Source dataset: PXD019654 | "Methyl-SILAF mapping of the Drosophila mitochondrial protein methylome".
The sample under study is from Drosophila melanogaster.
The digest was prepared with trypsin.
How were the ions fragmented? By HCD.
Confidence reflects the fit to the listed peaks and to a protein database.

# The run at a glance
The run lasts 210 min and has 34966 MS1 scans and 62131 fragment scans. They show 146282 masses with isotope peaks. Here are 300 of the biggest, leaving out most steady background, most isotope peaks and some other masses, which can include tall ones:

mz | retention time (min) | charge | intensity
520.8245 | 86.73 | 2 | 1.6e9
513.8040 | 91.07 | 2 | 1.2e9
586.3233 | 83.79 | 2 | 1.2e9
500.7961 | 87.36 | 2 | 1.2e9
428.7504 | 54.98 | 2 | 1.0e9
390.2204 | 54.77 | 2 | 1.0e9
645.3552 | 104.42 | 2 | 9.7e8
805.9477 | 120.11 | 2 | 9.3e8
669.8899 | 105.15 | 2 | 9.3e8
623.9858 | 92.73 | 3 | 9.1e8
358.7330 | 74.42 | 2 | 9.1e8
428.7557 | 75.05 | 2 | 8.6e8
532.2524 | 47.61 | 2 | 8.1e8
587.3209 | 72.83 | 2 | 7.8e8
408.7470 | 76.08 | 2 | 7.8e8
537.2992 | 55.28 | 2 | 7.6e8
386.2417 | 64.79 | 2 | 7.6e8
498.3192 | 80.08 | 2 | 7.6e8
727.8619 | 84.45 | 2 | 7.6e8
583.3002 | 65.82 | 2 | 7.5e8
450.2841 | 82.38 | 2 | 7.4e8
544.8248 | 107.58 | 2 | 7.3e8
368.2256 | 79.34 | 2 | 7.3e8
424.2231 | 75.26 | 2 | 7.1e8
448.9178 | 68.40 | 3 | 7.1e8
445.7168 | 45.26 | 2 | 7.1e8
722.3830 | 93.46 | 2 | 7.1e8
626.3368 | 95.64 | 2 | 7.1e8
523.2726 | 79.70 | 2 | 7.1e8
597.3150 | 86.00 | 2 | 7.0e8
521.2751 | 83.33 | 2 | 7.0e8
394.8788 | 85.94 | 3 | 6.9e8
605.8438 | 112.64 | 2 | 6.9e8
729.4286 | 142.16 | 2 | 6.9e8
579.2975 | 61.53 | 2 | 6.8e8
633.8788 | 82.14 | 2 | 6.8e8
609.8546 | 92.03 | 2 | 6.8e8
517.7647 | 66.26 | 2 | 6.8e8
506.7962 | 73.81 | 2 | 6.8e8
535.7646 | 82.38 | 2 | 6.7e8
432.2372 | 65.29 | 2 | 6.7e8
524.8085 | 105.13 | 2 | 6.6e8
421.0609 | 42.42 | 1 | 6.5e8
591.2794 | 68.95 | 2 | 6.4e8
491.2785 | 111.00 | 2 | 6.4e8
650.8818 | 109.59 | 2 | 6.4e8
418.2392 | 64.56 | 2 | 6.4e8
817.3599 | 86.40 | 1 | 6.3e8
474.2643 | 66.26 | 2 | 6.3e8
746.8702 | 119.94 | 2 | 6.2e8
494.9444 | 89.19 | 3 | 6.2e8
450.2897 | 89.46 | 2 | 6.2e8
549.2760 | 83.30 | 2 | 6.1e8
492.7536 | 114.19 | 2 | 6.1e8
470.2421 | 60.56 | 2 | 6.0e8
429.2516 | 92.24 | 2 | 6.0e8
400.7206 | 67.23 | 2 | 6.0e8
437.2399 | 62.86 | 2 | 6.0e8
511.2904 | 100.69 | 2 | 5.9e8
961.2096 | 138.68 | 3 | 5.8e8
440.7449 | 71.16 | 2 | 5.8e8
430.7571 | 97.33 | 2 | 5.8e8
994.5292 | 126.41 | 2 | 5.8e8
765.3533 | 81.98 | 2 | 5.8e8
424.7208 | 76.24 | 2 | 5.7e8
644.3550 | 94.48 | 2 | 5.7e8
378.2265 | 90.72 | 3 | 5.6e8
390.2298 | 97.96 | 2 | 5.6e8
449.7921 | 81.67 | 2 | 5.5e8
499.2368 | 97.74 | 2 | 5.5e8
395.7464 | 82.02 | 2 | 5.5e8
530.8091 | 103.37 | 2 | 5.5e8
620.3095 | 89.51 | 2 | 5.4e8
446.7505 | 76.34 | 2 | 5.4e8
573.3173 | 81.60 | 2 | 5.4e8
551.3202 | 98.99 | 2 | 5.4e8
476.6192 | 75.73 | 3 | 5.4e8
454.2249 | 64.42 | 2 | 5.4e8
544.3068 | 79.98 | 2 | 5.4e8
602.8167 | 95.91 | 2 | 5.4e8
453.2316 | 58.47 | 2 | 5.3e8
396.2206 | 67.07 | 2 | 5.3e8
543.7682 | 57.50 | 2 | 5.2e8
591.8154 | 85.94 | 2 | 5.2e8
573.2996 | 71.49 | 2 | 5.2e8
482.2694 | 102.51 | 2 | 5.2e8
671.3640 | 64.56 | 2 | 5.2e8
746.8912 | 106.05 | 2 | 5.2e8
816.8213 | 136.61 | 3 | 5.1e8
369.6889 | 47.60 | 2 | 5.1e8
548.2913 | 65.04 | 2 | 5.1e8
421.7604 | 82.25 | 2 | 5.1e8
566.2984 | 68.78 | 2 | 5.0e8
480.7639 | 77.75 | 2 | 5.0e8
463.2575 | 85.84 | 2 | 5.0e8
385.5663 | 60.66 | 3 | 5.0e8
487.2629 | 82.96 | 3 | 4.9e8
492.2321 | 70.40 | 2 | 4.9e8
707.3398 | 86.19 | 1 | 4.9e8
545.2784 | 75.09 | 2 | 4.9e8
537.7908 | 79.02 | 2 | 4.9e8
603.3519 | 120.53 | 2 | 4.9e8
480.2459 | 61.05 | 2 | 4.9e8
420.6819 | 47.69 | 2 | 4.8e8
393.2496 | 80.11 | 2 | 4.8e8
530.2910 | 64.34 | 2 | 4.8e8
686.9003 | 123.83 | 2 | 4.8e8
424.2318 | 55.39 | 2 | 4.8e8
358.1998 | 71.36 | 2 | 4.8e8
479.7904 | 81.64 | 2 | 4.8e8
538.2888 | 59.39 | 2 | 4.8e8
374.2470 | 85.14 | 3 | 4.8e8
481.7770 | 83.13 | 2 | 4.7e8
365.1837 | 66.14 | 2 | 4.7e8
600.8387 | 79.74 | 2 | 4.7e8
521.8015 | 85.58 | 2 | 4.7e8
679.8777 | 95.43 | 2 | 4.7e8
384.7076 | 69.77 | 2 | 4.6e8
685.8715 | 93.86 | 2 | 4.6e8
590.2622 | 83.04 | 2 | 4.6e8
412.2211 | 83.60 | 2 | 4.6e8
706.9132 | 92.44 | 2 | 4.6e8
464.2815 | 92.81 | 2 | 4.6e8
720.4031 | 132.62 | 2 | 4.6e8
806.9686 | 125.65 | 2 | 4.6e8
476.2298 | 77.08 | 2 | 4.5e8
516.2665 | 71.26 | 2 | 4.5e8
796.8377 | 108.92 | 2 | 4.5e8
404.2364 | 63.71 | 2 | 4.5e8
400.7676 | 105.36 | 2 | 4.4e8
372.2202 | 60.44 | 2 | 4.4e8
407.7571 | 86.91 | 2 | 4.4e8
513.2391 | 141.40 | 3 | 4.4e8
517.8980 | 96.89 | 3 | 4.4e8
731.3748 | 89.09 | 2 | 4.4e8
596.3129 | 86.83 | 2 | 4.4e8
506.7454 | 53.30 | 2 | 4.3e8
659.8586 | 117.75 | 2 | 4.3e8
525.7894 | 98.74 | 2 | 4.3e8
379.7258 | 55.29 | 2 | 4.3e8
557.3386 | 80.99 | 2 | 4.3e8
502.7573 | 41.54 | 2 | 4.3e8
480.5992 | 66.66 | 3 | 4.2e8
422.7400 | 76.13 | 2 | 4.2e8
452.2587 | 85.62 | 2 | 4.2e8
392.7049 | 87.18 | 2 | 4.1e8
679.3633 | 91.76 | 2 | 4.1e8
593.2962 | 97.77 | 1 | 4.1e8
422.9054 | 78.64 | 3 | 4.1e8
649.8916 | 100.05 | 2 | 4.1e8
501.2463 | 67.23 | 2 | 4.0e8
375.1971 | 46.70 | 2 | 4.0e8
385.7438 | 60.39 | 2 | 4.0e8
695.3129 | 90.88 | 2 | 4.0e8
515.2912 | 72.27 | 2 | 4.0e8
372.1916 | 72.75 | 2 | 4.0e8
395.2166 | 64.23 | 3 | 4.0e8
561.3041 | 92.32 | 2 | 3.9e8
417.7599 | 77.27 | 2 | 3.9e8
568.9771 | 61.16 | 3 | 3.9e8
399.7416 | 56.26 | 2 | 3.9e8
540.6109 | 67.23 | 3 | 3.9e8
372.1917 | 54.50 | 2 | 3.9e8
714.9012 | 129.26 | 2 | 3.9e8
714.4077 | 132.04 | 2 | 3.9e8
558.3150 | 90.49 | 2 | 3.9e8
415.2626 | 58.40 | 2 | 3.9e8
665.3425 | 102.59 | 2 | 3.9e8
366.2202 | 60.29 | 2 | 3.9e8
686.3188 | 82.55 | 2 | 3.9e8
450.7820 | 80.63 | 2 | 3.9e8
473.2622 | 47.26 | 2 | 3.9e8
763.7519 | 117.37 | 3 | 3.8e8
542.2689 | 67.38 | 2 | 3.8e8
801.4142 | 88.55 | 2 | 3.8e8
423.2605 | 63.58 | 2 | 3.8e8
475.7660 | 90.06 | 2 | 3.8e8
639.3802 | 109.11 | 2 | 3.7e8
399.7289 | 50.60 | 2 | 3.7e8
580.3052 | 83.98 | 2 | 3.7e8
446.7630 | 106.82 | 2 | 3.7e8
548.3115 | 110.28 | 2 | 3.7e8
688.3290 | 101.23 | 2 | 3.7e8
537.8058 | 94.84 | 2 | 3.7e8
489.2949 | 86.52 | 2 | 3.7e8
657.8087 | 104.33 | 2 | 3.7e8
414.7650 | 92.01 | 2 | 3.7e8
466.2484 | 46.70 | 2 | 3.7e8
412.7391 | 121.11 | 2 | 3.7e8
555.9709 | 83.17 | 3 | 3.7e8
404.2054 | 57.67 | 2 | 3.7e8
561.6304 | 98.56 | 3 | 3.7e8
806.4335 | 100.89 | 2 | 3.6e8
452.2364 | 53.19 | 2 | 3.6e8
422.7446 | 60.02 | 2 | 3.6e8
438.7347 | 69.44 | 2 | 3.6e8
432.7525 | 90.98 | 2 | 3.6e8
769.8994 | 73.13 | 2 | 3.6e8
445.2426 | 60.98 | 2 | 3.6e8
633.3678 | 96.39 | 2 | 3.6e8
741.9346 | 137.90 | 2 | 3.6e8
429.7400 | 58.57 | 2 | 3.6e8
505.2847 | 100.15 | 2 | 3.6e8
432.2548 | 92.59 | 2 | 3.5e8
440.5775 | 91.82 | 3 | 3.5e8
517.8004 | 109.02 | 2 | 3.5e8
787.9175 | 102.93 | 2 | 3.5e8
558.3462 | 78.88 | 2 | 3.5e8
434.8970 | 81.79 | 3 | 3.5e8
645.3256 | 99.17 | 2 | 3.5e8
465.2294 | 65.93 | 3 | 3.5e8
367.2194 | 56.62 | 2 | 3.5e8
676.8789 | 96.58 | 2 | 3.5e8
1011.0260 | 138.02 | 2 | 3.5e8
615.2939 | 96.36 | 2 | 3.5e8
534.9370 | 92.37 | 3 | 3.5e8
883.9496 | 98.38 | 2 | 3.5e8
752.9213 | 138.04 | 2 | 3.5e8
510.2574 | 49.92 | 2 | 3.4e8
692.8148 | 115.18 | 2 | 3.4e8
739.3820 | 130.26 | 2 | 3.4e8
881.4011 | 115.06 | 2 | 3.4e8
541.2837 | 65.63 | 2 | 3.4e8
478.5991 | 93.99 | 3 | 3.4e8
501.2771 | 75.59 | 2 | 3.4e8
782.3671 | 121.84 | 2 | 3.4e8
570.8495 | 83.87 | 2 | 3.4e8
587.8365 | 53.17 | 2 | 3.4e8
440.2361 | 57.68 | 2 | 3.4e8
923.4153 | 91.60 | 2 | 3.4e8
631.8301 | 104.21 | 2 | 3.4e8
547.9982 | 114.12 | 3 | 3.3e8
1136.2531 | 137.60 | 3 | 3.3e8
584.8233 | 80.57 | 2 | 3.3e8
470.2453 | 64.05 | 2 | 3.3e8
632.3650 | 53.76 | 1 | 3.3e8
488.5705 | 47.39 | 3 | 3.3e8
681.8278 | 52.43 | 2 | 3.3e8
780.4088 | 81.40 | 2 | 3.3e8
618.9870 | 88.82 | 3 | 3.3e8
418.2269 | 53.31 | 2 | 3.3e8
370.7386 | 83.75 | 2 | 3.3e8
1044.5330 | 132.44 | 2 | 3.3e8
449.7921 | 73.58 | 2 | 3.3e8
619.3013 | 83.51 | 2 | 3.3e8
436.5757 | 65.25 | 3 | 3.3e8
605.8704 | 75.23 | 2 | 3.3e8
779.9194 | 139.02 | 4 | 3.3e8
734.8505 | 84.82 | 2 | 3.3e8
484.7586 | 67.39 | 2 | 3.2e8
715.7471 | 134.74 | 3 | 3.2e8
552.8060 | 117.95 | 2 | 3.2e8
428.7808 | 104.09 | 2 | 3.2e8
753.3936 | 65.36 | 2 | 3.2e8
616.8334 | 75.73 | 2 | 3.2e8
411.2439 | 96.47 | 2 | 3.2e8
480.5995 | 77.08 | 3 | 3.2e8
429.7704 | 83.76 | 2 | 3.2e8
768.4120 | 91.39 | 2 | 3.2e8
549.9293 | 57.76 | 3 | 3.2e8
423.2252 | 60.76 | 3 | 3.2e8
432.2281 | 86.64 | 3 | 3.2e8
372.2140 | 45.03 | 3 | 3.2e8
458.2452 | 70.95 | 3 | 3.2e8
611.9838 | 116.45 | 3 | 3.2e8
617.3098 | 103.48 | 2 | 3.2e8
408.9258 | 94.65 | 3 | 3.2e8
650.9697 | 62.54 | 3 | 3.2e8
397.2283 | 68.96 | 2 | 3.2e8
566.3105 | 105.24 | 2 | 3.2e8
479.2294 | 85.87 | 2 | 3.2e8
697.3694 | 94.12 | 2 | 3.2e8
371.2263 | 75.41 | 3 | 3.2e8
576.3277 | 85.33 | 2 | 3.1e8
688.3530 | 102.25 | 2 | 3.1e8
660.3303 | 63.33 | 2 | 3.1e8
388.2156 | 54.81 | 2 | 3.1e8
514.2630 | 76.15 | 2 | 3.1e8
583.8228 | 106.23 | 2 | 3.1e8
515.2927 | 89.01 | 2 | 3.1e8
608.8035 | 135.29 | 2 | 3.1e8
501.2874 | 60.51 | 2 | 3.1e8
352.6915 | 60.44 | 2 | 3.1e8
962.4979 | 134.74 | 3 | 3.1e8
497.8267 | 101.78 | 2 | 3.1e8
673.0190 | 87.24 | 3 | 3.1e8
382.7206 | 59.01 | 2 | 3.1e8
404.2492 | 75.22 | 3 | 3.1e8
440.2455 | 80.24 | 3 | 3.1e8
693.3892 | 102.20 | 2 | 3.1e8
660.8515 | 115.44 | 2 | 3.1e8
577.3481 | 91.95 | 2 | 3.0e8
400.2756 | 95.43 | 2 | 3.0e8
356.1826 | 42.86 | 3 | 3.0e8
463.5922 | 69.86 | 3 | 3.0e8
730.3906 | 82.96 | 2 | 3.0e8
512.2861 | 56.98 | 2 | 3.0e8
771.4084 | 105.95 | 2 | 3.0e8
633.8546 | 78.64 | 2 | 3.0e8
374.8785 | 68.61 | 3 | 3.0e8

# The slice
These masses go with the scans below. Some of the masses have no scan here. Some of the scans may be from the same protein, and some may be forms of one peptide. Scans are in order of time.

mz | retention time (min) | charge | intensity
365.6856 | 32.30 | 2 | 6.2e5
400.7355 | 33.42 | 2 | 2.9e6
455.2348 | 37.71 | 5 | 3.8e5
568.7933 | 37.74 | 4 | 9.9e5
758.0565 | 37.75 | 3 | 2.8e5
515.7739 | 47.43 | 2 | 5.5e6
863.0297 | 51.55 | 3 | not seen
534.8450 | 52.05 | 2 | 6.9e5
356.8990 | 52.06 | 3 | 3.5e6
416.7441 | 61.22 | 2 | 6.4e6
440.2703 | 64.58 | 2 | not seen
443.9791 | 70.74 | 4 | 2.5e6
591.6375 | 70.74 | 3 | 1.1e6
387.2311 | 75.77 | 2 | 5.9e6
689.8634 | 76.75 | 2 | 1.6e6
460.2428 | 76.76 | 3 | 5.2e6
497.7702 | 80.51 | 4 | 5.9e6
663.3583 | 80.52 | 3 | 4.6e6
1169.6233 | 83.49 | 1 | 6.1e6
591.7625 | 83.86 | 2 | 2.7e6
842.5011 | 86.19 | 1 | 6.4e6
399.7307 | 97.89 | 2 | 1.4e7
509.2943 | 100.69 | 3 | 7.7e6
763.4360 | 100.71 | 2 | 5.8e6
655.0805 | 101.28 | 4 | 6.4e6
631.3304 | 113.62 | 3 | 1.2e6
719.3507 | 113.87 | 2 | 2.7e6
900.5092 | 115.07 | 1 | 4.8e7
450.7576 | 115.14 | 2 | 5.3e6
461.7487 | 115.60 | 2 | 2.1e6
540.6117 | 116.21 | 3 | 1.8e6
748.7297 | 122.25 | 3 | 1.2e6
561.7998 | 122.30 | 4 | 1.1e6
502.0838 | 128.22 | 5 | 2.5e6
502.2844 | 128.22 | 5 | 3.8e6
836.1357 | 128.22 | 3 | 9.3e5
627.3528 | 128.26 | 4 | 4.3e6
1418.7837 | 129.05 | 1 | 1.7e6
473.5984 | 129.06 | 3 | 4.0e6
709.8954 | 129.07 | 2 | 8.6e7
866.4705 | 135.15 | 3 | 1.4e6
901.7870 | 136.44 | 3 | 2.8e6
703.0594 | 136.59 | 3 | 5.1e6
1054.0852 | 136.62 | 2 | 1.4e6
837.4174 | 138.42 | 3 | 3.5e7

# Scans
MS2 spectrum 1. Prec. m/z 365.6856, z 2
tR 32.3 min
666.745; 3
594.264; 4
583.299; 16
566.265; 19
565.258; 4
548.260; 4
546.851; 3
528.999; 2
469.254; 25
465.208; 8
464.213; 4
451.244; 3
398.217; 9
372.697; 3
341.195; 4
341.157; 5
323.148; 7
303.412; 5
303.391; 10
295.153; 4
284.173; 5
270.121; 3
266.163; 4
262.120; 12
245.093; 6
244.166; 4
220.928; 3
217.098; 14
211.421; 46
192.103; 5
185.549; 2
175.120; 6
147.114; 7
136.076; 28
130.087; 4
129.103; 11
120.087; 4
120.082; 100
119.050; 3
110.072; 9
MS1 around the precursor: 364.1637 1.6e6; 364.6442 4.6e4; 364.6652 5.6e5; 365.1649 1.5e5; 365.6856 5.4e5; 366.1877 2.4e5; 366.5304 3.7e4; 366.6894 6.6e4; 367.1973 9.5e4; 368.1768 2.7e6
Likeliest peptide: FNAGGHK
Confidence: near certain
Protein: Voltage-dependent anion-selective channel (porin, Q94920)
Assigned peaks: 110.072: imm H, 120.082: imm F, 129.103: y(1)-H2O, 130.087: y(1)-NH3, 147.114: y(1), 245.093: b(2)-NH3, 262.120: b(2), 266.163: y(2)-H2O, 284.173: y(2), 323.148: AGGH internal, 341.195: y(3), 398.217: y(4), 469.254: y(5), 566.265: y(6)-NH3, 583.299: y(6)

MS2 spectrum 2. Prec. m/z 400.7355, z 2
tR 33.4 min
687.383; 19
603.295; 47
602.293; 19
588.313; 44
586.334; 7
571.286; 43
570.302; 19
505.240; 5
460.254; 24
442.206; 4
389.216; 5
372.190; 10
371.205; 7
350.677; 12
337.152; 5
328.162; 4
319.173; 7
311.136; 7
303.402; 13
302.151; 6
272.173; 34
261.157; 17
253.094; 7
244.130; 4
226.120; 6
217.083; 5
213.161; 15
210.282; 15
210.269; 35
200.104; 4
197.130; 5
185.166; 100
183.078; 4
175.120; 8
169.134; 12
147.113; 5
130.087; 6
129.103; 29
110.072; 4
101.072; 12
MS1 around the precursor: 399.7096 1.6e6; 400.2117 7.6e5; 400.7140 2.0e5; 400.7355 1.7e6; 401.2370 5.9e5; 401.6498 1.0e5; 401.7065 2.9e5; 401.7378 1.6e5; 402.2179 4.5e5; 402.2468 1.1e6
Likeliest peptide: LVQAQNK
Confidence: near certain
Protein: Large ribosomal subunit protein mL40 (mRpL40, Q9VGP7)
Assigned peaks: 101.072: imm Q, 129.103: y(1)-H2O, 130.087: y(1)-NH3, 147.113: y(1), 185.166: a(2), 200.104: QA internal, 213.161: b(2), 244.130: y(2)-NH3, 261.157: y(2), 328.162: QAQ internal, 371.205: y(3)-H2O, 372.190: y(3)-NH3, 389.216: y(3), 442.206: QAQN internal, 460.254: y(4), 571.286: y(5)-NH3, 588.313: y(5), 687.383: y(6)

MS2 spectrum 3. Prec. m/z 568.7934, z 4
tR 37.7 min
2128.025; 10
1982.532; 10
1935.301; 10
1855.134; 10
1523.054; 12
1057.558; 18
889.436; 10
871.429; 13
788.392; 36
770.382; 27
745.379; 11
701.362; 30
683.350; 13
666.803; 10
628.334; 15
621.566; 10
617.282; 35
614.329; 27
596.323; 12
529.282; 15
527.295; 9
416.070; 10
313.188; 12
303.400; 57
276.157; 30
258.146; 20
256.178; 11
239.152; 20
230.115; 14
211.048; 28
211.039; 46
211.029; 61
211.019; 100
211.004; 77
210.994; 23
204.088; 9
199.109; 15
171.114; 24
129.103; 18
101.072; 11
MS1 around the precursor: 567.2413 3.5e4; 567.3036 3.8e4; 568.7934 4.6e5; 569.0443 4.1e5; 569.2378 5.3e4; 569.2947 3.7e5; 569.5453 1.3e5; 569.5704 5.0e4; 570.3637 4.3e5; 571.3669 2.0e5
Likeliest peptide: VRPSSSSSTQPTPSKKPEDEK
Confidence: near certain
Protein: ANON-66Db protein (anon-66Db, P91617)
Assigned peaks: 101.072: imm Q, 129.103: y(1)-H2O, 239.152: b(2)-NH3, 256.178: b(2), 258.146: y(2)-H2O, 276.157: y(2), 313.188: PSK internal, 527.295: b(5), 529.282: y(9)++, 596.323: b(6)-H2O, 614.329: b(6), 617.282: y(5), 628.334: y(11)++, 683.350: b(7)-H2O, 701.362: b(7), 745.379: y(6), 770.382: b(8)-H2O, 788.392: b(8), 871.429: b(9)-H2O, 889.436: b(9), 1057.558: y(9)

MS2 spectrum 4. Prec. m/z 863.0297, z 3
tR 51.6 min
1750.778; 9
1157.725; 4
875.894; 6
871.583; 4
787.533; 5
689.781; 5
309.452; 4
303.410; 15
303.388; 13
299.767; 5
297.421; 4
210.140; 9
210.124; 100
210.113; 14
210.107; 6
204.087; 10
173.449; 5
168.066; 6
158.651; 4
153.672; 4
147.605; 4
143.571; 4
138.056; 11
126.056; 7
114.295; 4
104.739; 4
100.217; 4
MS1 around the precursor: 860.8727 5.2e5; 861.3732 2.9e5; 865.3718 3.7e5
Likeliest peptide: none found

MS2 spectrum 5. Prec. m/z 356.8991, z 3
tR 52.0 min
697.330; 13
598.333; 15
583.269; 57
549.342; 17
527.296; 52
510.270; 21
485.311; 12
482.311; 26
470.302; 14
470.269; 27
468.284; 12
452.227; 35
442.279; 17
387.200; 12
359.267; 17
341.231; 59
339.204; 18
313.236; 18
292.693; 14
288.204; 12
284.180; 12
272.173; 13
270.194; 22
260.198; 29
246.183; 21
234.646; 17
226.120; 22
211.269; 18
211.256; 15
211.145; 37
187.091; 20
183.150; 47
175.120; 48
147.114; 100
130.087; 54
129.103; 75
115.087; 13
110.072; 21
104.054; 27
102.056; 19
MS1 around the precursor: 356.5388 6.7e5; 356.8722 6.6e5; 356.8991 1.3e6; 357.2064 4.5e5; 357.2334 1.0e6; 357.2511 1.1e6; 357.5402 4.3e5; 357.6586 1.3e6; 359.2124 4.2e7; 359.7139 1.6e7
Likeliest peptide: KKLDPQIVK
Confidence: near certain
Protein: Large ribosomal subunit protein mL40 (mRpL40, Q9VGP7)
Assigned peaks: 129.103: b(2)++, 130.087: y(1)-NH3, 147.114: y(1), 234.646: b(4)-NH3++, 246.183: y(2), 284.180: y(5)-NH3++, 292.693: y(5)++, 339.204: PQI internal, 359.267: y(3), 468.284: b(4)-NH3, 470.302: y(4)-NH3, 485.311: b(4)

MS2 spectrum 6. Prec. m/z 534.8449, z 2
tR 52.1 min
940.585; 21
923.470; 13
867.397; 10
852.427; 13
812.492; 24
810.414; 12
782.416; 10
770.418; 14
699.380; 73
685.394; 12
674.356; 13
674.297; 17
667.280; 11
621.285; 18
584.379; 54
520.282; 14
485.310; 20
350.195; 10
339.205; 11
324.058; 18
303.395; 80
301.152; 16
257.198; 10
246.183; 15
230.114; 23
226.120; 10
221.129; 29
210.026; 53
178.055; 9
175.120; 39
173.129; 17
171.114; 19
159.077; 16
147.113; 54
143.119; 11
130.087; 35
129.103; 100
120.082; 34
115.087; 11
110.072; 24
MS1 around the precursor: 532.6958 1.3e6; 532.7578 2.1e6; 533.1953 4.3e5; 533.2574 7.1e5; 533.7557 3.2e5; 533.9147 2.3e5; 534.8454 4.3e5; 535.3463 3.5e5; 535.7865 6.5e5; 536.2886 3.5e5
The same neutral mass as scan 5, in a different charge state and at about the same time. The peaks in common include scan 5's b(4), y(1) and y(2).
Likeliest peptide: KKLDPQIVK
Confidence: near certain
Protein: Large ribosomal subunit protein mL40 (mRpL40, Q9VGP7)
Assigned peaks: 129.103: y(1)-H2O, 130.087: y(1)-NH3, 147.113: y(1), 246.183: y(2), 257.198: b(2), 339.205: PQI internal, 485.310: b(4), 584.379: y(5), 812.492: y(7), 940.585: y(8)

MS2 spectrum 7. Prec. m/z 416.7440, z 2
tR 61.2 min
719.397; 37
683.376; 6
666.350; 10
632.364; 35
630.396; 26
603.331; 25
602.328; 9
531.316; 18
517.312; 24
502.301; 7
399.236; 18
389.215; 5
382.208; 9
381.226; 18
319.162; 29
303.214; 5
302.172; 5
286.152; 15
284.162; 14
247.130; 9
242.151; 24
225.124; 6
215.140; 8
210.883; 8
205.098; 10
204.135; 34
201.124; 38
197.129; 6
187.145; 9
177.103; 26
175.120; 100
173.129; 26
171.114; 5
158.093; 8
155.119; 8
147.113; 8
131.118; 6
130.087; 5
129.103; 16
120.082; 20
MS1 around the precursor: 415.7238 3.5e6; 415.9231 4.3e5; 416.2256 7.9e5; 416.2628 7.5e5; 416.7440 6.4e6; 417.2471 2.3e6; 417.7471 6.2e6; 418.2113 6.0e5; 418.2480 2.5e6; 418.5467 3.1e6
Likeliest peptide: LSTLVDGK
Confidence: near certain
Protein: Voltage-dependent anion-selective channel (porin, Q94920)
Assigned peaks: 129.103: y(1)-H2O, 130.087: y(1)-NH3, 147.113: y(1), 173.129: a(2), 201.124: b(2), 204.135: y(2), 284.162: b(3)-H2O, 302.172: b(3), 319.162: y(3), 531.316: y(5), 632.364: y(6), 719.397: y(7)

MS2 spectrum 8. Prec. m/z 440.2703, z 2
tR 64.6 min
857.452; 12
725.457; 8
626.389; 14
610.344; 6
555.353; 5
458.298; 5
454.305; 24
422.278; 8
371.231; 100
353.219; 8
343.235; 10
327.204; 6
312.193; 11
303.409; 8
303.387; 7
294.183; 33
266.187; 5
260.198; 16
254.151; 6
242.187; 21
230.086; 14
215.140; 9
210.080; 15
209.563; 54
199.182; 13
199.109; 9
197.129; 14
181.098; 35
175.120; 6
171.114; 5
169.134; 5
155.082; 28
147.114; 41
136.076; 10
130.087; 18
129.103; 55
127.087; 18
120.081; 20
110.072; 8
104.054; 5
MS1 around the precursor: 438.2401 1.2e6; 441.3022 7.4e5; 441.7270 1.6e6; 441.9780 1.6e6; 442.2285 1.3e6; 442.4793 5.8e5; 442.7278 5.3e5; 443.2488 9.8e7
Likeliest peptide: GPVATPPIK
Confidence: near certain
Protein: Large ribosomal subunit protein mL40 (mRpL40, Q9VGP7)
Assigned peaks: 127.087: a(2), 129.103: y(1)-H2O, 130.087: y(1)-NH3, 147.114: y(1), 155.082: b(2), 242.187: y(2)-H2O, 254.151: b(3), 260.198: y(2), 454.305: y(4), 555.353: y(5), 626.389: y(6), 725.457: y(7)

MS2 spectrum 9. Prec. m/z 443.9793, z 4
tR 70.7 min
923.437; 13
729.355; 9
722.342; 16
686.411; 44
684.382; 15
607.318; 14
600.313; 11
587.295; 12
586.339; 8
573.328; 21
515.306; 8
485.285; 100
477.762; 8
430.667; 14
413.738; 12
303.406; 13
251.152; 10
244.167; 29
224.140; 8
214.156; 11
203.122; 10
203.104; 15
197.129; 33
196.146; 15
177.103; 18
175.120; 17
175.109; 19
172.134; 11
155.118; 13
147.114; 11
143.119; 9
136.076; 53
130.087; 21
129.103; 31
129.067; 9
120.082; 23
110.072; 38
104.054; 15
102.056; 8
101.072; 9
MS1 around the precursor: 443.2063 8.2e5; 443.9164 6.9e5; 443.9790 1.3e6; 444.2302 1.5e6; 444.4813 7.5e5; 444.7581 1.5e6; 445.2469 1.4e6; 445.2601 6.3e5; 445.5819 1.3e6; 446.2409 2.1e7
Likeliest peptide: QIVMQHLGHEDPNVR
Confidence: very likely
Protein: V-type proton ATPase subunit H (VhaSFD, Q9V3J1)
Assigned peaks: 101.072: a(1), 102.056: imm E, 104.054: imm M, 110.072: imm H, 175.120: y(1), 214.156: a(2), 224.140: b(2)-H2O, 485.285: y(4), 587.295: b(10)++, 729.355: y(6), 923.437: y(8)

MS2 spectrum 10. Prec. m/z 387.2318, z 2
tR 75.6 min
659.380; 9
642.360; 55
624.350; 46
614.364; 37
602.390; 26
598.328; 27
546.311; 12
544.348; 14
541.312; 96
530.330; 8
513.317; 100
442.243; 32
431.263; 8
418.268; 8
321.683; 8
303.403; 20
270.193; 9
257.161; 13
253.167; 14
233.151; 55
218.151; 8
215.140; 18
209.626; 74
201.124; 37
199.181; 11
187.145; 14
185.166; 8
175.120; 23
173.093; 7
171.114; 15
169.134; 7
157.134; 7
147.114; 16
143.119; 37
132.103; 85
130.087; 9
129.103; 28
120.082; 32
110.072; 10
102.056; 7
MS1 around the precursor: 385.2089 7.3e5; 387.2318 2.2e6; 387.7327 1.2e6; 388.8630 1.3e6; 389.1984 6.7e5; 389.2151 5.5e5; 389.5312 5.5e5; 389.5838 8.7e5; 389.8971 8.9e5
Likeliest peptide: LRDGVTL
Confidence: very likely
Protein: Voltage-dependent anion-selective channel (porin, Q94920)
Assigned peaks: 132.103: y(1), 215.140: y(2)-H2O, 233.151: y(2), 253.167: b(2)-NH3, 270.193: b(2), 321.683: b(6)++, 442.243: b(4), 513.317: a(5), 541.312: b(5), 614.364: a(6), 624.350: b(6)-H2O, 642.360: b(6)

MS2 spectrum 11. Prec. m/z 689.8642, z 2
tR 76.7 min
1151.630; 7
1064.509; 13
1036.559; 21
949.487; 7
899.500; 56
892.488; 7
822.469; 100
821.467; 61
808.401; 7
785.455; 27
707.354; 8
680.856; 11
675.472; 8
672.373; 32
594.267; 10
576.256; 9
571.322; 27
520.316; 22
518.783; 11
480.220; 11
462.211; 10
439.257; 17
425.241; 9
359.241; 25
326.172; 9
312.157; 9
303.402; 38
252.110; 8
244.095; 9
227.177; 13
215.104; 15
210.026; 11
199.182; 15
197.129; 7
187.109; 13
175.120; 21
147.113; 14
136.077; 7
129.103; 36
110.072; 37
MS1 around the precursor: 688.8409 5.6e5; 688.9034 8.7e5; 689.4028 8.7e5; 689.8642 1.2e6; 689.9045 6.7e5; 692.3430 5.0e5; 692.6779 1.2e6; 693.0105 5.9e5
Likeliest peptide: EGGVHNLTPDALR
Confidence: near certain
Protein: ANON-66Db protein (anon-66Db, P91617)
Assigned peaks: 110.072: imm H, 175.120: y(1), 244.095: b(3), 252.110: HN internal, 359.241: y(3), 462.211: b(5)-H2O, 480.220: b(5), 518.783: y(9)++, 571.322: y(5), 576.256: b(6)-H2O, 594.267: b(6), 672.373: y(6), 680.856: p-H2O++, 707.354: b(7), 785.455: y(7), 808.401: b(8), 899.500: y(8), 1036.559: y(9)

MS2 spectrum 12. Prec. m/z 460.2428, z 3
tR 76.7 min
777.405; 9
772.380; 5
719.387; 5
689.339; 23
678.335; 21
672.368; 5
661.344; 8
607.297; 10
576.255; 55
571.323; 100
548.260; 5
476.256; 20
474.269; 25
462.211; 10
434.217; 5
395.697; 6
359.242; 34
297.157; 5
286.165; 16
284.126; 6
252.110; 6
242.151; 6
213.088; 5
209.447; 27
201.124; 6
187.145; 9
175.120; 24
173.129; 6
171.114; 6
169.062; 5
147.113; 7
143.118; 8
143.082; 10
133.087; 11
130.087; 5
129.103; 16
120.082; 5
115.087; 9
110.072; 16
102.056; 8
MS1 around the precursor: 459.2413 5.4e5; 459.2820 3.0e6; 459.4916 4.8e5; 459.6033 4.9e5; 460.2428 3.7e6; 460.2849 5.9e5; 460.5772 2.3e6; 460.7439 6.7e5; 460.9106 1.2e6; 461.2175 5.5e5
The same neutral mass as scan 11, at another charge and at about the same time. Shared peaks include that scan's y(1), y(3), y(5) and y(6).
Likeliest peptide: EGGVHNLTPDALR
Confidence: very likely
Protein: ANON-66Db protein (anon-66Db, P91617)
Assigned peaks: 102.056: a(1), 110.072: imm H, 169.062: b(2)-H2O, 175.120: y(1), 213.088: PD internal, 252.110: HN internal, 284.126: PDA internal, 286.165: y(5)++, 359.242: y(3), 395.697: b(8)-H2O++, 462.211: b(5)-H2O, 474.269: y(4), 571.323: y(5), 576.255: b(6)-H2O, 672.368: y(6), 689.339: b(7)-H2O

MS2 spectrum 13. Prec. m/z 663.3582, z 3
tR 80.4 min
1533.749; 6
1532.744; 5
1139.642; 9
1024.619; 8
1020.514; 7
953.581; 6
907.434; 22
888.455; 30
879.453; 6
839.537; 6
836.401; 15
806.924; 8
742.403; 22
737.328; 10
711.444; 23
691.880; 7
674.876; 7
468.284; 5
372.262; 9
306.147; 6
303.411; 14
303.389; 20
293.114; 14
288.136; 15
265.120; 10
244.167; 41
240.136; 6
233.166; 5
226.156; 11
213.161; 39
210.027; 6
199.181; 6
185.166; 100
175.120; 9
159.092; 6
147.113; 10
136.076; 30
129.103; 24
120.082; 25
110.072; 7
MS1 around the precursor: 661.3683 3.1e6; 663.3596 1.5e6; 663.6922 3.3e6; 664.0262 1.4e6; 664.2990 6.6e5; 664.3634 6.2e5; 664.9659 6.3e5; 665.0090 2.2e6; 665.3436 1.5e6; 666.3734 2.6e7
Likeliest peptide: VIYETGWDANKPIEKPK
Confidence: near certain
Protein: ANON-66Db protein (anon-66Db, P91617)
Assigned peaks: 129.103: y(1)-H2O, 136.076: imm Y, 147.113: y(1), 159.092: imm W, 185.166: a(2), 213.161: b(2), 226.156: y(2)-H2O, 244.167: y(2), 265.120: YE-CO internal, 293.114: YE internal, 372.262: y(3), 468.284: y(8)-H2O++, 691.880: y(12)++, 711.444: y(6), 742.403: y(13)++, 806.924: y(14)++, 839.537: y(7), 879.453: y(15)-H2O++, 888.455: y(15)++, 953.581: y(8), 1024.619: y(9), 1139.642: y(10)

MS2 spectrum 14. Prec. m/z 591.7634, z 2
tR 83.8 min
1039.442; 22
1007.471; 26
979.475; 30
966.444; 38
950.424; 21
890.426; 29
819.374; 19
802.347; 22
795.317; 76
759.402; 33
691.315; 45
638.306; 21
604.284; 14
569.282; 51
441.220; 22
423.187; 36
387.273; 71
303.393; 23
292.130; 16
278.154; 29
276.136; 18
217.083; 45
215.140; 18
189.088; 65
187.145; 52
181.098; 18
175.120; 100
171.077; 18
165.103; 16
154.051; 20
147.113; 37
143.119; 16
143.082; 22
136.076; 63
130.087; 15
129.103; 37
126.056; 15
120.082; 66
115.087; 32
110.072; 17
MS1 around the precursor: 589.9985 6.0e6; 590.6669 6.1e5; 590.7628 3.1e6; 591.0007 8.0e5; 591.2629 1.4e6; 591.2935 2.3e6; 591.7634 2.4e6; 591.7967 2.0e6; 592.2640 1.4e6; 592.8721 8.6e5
Likeliest peptide: SEFQSYYMK
Confidence: near certain
Protein: ANON-66Db protein (anon-66Db, P91617)
Assigned peaks: 120.082: imm F, 129.103: y(1)-H2O, 130.087: y(1)-NH3, 136.076: imm Y, 147.113: y(1), 189.088: a(2), 217.083: b(2), 278.154: y(2), 441.220: y(3), 604.284: y(4), 691.315: y(5), 802.347: y(6)-NH3, 819.374: y(6), 966.444: y(7)

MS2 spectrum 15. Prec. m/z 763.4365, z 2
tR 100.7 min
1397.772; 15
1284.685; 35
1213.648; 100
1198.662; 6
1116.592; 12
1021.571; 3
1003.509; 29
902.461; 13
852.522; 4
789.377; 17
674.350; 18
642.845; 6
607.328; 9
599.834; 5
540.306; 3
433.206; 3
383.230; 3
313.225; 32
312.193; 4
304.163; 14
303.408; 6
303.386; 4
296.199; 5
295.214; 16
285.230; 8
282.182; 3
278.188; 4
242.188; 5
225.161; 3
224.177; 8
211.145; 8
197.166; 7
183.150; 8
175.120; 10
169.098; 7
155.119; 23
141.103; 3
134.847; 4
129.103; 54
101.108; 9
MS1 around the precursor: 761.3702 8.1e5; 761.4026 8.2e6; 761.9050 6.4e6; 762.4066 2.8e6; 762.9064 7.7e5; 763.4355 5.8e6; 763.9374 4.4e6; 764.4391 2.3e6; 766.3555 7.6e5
Likeliest peptide: KLAPLTIDQLEER
Confidence: near certain
Protein: Large ribosomal subunit protein mL40 (mRpL40, Q9VGP7)
Assigned peaks: 101.108: a(1), 141.103: AP-CO internal, 169.098: AP internal, 175.120: y(1), 183.150: PL-CO internal, 211.145: PL internal, 224.177: b(2)-H2O, 225.161: b(2)-NH3, 242.188: b(2), 282.182: LAP internal, 285.230: a(3), 295.214: b(3)-H2O, 296.199: b(3)-NH3, 304.163: y(2), 312.193: PLT internal, 313.225: b(3), 383.230: APLT internal, 433.206: y(3), 540.306: PLTID internal, 607.328: y(10)++, 642.845: y(11)++, 674.350: y(5), 789.377: y(6), 852.522: b(8), 902.461: y(7), 1003.509: y(8), 1116.592: y(9), 1213.648: y(10), 1284.685: y(11), 1397.772: y(12)

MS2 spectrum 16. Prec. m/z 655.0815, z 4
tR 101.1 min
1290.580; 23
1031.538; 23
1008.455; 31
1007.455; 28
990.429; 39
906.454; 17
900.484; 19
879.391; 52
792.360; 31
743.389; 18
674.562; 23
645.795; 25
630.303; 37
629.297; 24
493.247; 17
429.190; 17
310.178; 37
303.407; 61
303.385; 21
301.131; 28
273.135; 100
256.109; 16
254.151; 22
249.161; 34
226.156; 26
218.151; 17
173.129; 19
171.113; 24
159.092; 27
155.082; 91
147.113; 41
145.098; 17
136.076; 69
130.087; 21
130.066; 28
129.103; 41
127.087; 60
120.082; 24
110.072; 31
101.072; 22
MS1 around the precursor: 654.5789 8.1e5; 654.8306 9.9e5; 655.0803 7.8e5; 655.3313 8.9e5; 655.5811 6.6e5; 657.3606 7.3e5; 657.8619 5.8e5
Likeliest peptide: GPVATPPIKDYVSPDGDYLHQSMK with an M+2 precursor
Confidence: very likely
Protein: Large ribosomal subunit protein mL40 (mRpL40, Q9VGP7)
Assigned peaks: 101.072: imm Q, 110.072: imm H, 127.087: a(2), 129.103: y(1)-H2O, 130.087: y(1)-NH3, 136.076: imm Y, 147.113: y(1), 155.082: b(2), 226.156: a(3), 254.151: b(3), 493.247: y(4), 630.303: y(5), 645.795: y(11)++, 743.389: y(6), 906.454: y(7), 1290.580: y(11)

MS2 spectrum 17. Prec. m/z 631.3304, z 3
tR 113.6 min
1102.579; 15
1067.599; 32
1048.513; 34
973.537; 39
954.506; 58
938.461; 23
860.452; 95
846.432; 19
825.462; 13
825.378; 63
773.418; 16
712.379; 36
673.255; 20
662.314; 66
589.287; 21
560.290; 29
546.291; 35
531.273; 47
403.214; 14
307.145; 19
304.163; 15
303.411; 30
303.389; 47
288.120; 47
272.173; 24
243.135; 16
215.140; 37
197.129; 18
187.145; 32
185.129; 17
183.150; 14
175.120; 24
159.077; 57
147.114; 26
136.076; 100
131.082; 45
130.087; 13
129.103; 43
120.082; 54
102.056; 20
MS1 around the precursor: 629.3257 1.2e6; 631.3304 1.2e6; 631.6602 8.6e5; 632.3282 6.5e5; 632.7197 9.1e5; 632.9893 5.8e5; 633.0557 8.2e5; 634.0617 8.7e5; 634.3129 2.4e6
Likeliest peptide: ALNRQELELYMQMPR
Confidence: very likely
Protein: ANON-66Db protein (anon-66Db, P91617)
Assigned peaks: 102.056: imm E, 136.076: imm Y, 175.120: y(1), 185.129: b(2), 272.173: y(2), 403.214: y(3), 531.273: y(4), 662.314: y(5), 712.379: b(6), 825.378: y(6), 825.462: b(7), 938.461: y(7), 954.506: b(8), 1067.599: b(9)

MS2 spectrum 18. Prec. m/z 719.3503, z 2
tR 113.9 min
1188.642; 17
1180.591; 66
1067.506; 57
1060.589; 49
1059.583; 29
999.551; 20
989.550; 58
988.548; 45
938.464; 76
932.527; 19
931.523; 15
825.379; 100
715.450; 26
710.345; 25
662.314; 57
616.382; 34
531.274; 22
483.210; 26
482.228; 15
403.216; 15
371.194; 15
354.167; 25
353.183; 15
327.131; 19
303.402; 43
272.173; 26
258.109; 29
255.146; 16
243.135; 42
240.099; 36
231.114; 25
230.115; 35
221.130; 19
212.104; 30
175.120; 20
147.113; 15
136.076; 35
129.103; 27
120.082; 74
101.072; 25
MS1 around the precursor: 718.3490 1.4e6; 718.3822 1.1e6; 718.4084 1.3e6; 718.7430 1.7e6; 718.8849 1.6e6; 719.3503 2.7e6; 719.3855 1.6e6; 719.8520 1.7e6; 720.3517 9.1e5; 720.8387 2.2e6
Relative to scan 17, this peptide measures about 454.28 Da lighter. Shared peaks include scan 17's y(1), y(2), y(3), y(4), y(5), y(6) and y(7).
Likeliest peptide: QELELYMQMPR
Confidence: near certain
Protein: ANON-66Db protein (anon-66Db, P91617)
Assigned peaks: 101.072: a(1), 136.076: imm Y, 175.120: y(1), 230.115: a(2), 240.099: b(2)-H2O, 243.135: EL internal, 255.146: y(2)-NH3, 258.109: b(2), 272.173: y(2), 353.183: b(3)-H2O, 354.167: b(3)-NH3, 371.194: b(3), 403.216: y(3), 482.228: b(4)-H2O, 483.210: b(4)-NH3, 531.274: y(4), 662.314: y(5), 710.345: p-H2O++, 825.379: y(6), 938.464: y(7), 1067.506: y(8), 1180.591: y(9)

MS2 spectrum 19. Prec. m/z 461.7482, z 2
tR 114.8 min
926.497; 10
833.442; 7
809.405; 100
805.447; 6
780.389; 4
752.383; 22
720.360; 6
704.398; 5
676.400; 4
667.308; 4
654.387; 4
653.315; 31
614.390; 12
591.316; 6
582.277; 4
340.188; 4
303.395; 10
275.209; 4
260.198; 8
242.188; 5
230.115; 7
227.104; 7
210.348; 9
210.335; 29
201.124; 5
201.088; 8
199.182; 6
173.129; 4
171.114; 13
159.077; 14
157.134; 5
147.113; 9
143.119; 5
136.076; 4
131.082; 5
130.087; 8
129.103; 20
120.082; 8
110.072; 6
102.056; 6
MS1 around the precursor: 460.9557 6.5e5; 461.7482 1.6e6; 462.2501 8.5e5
Likeliest peptide: none found

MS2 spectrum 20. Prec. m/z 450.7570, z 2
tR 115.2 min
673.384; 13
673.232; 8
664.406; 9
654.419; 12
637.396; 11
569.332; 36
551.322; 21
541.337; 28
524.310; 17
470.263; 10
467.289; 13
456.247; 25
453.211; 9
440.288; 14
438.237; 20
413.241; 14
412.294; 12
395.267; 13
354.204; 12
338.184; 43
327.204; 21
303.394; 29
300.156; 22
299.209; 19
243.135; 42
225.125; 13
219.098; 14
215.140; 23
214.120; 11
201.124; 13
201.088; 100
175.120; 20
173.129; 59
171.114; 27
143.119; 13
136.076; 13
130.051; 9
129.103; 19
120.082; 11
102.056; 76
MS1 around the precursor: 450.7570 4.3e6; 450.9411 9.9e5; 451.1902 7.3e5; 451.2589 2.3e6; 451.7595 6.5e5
Likeliest peptide: IGVGLELEA
Confidence: near certain
Protein: Voltage-dependent anion-selective channel (porin, Q94920)
Assigned peaks: 102.056: imm E, 143.119: a(2), 171.114: b(2), 201.088: y(2)-H2O, 214.120: GVG internal, 219.098: y(2), 299.209: a(4), 300.156: GLE internal, 327.204: b(4), 412.294: a(5), 413.241: GLEL internal, 440.288: b(5), 541.337: a(6), 551.322: b(6)-H2O, 569.332: b(6), 664.406: b(7)-H2O

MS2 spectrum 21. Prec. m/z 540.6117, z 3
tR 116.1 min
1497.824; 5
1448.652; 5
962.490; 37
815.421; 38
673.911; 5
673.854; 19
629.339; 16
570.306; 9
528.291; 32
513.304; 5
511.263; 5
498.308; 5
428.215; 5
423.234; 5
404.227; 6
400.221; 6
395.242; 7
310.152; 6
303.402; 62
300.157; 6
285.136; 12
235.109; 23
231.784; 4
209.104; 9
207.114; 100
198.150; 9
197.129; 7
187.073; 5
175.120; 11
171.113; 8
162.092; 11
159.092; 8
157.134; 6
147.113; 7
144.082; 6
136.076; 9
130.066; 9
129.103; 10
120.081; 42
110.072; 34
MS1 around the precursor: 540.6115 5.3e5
Likeliest peptide: SFLTAHFWTPQQR with an M+1 precursor
Confidence: near certain
Protein: ANON-66Db protein (anon-66Db, P91617)
Assigned peaks: 110.072: imm H, 120.081: imm F, 159.092: imm W, 175.120: y(1), 207.114: a(2), 209.104: AH internal, 235.109: b(2), 285.136: HF internal, 310.152: TAH internal, 423.234: LTAH internal, 511.263: y(4)-NH3, 528.291: y(4), 629.339: y(5), 815.421: y(6), 962.490: y(7)

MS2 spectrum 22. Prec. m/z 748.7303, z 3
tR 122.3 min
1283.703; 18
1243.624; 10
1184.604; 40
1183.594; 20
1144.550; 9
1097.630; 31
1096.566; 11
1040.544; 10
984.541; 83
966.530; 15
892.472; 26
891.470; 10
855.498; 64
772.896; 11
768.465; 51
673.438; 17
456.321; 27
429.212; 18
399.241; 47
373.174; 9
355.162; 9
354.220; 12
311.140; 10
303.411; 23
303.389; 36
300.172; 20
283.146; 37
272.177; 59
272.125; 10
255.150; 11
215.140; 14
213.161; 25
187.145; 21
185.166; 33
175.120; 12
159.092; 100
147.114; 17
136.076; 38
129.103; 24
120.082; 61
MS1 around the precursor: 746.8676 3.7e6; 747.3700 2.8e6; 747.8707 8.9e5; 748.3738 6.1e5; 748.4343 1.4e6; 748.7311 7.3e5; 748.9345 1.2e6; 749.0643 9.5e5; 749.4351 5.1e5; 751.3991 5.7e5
Likeliest peptide: DGVTLTLSTLVDGKNFNAGGHK
Confidence: very likely
Protein: Voltage-dependent anion-selective channel (porin, Q94920)
Assigned peaks: 120.082: imm F, 129.103: y(1)-H2O, 147.114: y(1), 272.125: b(3), 355.162: b(4)-H2O, 373.174: b(4), 772.896: y(15)++, 1144.550: y(11), 1243.624: y(12)
Looks chimeric with: LVWIESPTNPLVK, charge 2, m/z 748.43; its peaks: 213.161: b(2), 399.241: b(3), 456.321: y(4), 768.465: y(7), 855.498: y(8), 984.541: y(9), 1040.544: b(9), 1097.630: y(10), 1283.703: y(11)

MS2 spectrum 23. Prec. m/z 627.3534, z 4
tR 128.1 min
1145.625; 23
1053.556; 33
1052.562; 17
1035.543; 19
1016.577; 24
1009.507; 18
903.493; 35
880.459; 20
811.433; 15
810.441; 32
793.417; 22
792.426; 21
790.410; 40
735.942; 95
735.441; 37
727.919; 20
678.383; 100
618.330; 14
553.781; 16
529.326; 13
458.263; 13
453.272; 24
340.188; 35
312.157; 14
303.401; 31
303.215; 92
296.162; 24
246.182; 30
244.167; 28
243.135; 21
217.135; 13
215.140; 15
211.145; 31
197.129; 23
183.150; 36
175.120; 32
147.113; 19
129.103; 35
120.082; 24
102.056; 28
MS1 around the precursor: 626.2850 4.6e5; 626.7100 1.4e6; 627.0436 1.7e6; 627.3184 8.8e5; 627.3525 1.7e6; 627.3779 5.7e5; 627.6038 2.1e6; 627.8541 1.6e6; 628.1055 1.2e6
Likeliest peptide: QLKPVDELEVPLELIDEKDKR
Confidence: near certain
Protein: Large ribosomal subunit protein mL40 (mRpL40, Q9VGP7)
Assigned peaks: 102.056: imm E, 175.120: y(1), 183.150: PL-CO internal, 197.129: PV internal, 211.145: PL internal, 215.140: EL-CO internal, 243.135: EL internal, 303.215: y(2), 312.157: PVD internal, 340.188: PLE internal, 453.272: PLEL internal, 678.383: y(11)++, 727.919: y(12)++, 790.410: y(6), 793.417: b(7)-NH3, 810.441: b(7), 903.493: y(7), 1016.577: y(8), 1035.543: b(9)-NH3, 1052.562: b(9), 1145.625: y(9)

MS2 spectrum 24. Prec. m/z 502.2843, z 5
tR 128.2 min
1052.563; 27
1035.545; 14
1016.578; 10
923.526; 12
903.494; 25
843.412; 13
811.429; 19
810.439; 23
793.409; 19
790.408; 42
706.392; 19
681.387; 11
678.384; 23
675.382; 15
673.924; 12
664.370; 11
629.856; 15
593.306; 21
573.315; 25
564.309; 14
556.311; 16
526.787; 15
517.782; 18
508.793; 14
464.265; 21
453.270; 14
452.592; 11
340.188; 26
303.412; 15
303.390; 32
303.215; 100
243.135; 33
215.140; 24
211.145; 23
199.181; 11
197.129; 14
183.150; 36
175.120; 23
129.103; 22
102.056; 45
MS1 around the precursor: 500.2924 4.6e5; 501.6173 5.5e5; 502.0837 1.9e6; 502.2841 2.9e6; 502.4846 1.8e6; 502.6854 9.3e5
Likeliest peptide: QLKPVDELEVPLELIDEKDKR with an M+1 precursor
Confidence: near certain
Protein: Large ribosomal subunit protein mL40 (mRpL40, Q9VGP7)
Assigned peaks: 102.056: imm E, 175.120: y(1), 183.150: PL-CO internal, 197.129: PV internal, 211.145: PL internal, 215.140: EL-CO internal, 243.135: EL internal, 303.215: y(2), 340.188: PLE internal, 452.592: y(11)+++, 453.270: PLEL internal, 508.793: y(8)++, 517.782: b(9)-H2O++, 526.787: b(9)++, 564.309: y(9)-H2O++, 573.315: y(9)++, 629.856: y(10)++, 664.370: b(6)-NH3, 675.382: y(5), 678.384: y(11)++, 681.387: PLELID internal, 790.408: y(6), 793.409: b(7)-NH3, 810.439: b(7), 903.494: y(7), 923.526: b(8), 1016.578: y(8), 1035.545: b(9)-NH3, 1052.563: b(9)

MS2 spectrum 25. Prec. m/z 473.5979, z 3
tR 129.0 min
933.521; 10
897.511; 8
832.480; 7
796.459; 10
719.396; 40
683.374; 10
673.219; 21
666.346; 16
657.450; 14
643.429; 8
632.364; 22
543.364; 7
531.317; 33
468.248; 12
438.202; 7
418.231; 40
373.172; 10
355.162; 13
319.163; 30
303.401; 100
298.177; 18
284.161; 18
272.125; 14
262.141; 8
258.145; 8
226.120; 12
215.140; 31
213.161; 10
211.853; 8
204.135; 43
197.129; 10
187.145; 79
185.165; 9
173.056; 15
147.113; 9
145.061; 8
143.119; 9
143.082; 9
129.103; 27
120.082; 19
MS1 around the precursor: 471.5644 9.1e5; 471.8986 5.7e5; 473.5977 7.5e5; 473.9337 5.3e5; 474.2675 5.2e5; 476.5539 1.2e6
Compared with scan 7, this peptide measures about 586.30 Da heavier. The peaks in common include that scan's y(1), y(2), y(3), y(5), y(6) and y(7).
Likeliest peptide: DGVTLTLSTLVDGK
Confidence: near certain
Protein: Voltage-dependent anion-selective channel (porin, Q94920)
Assigned peaks: 129.103: y(1)-H2O, 145.061: a(2), 147.113: y(1), 173.056: b(2), 204.135: y(2), 258.145: GVT internal, 272.125: b(3), 319.163: y(3), 355.162: b(4)-H2O, 373.172: b(4), 418.231: y(4), 468.248: b(5)-H2O, 531.317: y(5), 632.364: y(6), 719.396: y(7), 832.480: y(8), 933.521: y(9)

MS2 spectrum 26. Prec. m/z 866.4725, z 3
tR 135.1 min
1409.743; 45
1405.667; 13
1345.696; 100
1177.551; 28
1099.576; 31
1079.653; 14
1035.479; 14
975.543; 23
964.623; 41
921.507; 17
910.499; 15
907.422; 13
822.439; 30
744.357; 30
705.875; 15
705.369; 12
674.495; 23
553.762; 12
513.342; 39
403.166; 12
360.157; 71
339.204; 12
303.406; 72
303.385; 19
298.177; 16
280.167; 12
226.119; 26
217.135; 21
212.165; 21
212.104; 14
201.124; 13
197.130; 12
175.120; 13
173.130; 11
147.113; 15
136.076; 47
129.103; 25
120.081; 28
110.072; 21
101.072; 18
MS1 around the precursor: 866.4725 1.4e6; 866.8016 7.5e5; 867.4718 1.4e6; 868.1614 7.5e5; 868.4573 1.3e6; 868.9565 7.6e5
Likeliest peptide: RESEELYQAAIDIDPQLLPVAVK
Confidence: very likely
Protein: Large ribosomal subunit protein mL40 (mRpL40, Q9VGP7)
Assigned peaks: 101.072: imm Q, 129.103: y(1)-H2O, 136.076: imm Y, 147.113: y(1), 339.204: PQL internal, 513.342: y(5), 553.762: b(9)++, 744.357: b(6), 907.422: b(7), 964.623: y(9), 1035.479: b(8), 1079.653: y(10), 1177.551: b(10), 1405.667: b(12)

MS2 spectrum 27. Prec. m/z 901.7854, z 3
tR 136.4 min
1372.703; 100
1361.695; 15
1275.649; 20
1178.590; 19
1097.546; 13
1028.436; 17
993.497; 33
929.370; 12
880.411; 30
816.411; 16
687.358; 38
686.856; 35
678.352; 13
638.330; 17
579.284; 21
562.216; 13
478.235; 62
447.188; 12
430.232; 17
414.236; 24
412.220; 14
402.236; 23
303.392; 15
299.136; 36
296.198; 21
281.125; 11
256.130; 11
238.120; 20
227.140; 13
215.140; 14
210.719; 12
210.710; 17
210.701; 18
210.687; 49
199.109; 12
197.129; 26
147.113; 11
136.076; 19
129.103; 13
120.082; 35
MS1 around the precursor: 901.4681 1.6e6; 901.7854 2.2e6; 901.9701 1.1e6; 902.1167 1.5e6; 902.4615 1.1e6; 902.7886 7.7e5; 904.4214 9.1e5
Likeliest peptide: unidentified

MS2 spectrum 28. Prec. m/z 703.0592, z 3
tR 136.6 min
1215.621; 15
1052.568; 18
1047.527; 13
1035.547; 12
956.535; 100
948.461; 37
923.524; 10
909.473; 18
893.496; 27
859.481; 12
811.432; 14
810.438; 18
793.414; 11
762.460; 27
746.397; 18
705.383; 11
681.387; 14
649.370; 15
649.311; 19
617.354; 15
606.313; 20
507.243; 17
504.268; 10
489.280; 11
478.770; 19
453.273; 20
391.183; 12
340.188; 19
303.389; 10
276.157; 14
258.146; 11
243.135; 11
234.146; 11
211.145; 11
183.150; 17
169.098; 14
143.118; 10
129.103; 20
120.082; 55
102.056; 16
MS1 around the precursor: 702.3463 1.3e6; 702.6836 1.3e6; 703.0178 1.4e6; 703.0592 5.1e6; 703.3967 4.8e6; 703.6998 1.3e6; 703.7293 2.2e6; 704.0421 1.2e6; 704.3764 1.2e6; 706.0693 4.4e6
Against scan 23, this peptide measures about 399.23 Da lighter. Recurring here: that scan's b(7) and b(9). Shifted by that mass, divided by the ion's charge: that scan's y(6) to 391.183 (y(3) here), y(7) to 504.268 (y(4) here), y(8) to 617.354 (y(5) here), y(9) to 746.397 (y(6) here), y(11)++ to 478.770 (y(8)++ here).
Likeliest peptide: QLKPVDELEVPLELIDEK
Confidence: near certain
Protein: Large ribosomal subunit protein mL40 (mRpL40, Q9VGP7)
Assigned peaks: 102.056: imm E, 129.103: y(1)-H2O, 183.150: PL-CO internal, 211.145: PL internal, 243.135: EL internal, 258.146: y(2)-H2O, 276.157: y(2), 340.188: PLE internal, 391.183: y(3), 453.273: PLEL internal, 478.770: y(8)++, 504.268: y(4), 617.354: y(5), 649.370: y(11)++, 681.387: PLELID internal, 705.383: y(12)-NH3++, 746.397: y(6), 793.414: b(7)-NH3, 810.438: b(7), 859.481: y(7), 923.524: b(8), 956.535: y(8), 1035.547: b(9)-NH3, 1052.568: b(9)
Looks chimeric with: VHALDLLMPAVGELC(cam)GGSLR, charge 3, m/z 703.37; its peaks: 489.280: y(5), 649.311: y(6), 893.496: b(8), 948.461: y(9), 1047.527: y(10), 1215.621: y(12)

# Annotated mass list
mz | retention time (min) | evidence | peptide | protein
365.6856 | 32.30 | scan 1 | FNAGGHK | porin
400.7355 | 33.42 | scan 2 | LVQAQNK | mRpL40
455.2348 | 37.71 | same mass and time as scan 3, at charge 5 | VRPSSSSSTQPTPSKKPEDEK | anon-66Db
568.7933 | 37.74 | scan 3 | VRPSSSSSTQPTPSKKPEDEK | anon-66Db
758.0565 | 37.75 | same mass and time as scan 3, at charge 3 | VRPSSSSSTQPTPSKKPEDEK | anon-66Db
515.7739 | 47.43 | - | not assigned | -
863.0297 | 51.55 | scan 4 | not assigned | -
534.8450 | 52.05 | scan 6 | KKLDPQIVK | mRpL40
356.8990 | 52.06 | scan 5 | KKLDPQIVK | mRpL40
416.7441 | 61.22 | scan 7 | LSTLVDGK | porin
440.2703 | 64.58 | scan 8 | GPVATPPIK | mRpL40
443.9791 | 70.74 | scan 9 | QIVMQHLGHEDPNVR | VhaSFD
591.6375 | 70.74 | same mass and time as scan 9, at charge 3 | QIVMQHLGHEDPNVR | VhaSFD
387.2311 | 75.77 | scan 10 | LRDGVTL | porin
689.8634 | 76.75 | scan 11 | EGGVHNLTPDALR | anon-66Db
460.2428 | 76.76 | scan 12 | EGGVHNLTPDALR | anon-66Db
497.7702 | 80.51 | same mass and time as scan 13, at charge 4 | VIYETGWDANKPIEKPK | anon-66Db
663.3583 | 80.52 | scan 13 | VIYETGWDANKPIEKPK | anon-66Db
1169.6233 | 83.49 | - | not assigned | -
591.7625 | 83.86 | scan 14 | SEFQSYYMK | anon-66Db
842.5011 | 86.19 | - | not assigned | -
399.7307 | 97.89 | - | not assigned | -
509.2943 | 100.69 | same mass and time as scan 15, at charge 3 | KLAPLTIDQLEER | mRpL40
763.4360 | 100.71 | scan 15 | KLAPLTIDQLEER | mRpL40
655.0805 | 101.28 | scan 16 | GPVATPPIKDYVSPDGDYLHQSMK with an M+2 precursor | mRpL40
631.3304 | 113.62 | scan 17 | ALNRQELELYMQMPR | anon-66Db
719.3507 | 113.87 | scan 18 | QELELYMQMPR | anon-66Db
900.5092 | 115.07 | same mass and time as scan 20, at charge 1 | IGVGLELEA | porin
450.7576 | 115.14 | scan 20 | IGVGLELEA | porin
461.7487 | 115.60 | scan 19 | not assigned | -
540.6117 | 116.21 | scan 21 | SFLTAHFWTPQQR with an M+1 precursor | anon-66Db
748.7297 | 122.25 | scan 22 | DGVTLTLSTLVDGKNFNAGGHK | porin
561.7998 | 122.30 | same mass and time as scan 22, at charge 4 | DGVTLTLSTLVDGKNFNAGGHK | porin
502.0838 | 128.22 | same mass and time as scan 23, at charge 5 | QLKPVDELEVPLELIDEKDKR | mRpL40
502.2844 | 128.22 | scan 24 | QLKPVDELEVPLELIDEKDKR with an M+1 precursor | mRpL40
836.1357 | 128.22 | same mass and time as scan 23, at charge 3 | QLKPVDELEVPLELIDEKDKR | mRpL40
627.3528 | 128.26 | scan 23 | QLKPVDELEVPLELIDEKDKR | mRpL40
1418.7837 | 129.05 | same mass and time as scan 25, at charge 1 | DGVTLTLSTLVDGK | porin
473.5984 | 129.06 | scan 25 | DGVTLTLSTLVDGK | porin
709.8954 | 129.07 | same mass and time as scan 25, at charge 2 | DGVTLTLSTLVDGK | porin
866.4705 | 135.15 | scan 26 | RESEELYQAAIDIDPQLLPVAVK | mRpL40
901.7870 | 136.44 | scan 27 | not assigned | -
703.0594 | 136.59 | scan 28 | QLKPVDELEVPLELIDEK | mRpL40
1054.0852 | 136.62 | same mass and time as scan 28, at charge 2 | QLKPVDELEVPLELIDEK | mRpL40
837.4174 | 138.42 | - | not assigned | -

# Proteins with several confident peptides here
- Scans 1, 7, 10, 20, 22 and 25: 6 peptides of Voltage-dependent anion-selective channel (porin, Q94920). These scans cover residues 250-282 of its 282 residues.
- Scans 2, 5, 6, 8, 15, 16, 23, 24, 26 and 28: 8 peptides of Large ribosomal subunit protein mL40 (mRpL40, Q9VGP7). These scans cover residues 42-50, 73-93, 96-108, 133-139 and 146-192 of its 196 residues.
- Scans 3, 11, 12, 13, 14, 17, 18 and 21: 7 peptides of ANON-66Db protein (anon-66Db, P91617). These scans cover residues 71-108, 189-203, 234-255 and 360-372 of its 436 residues.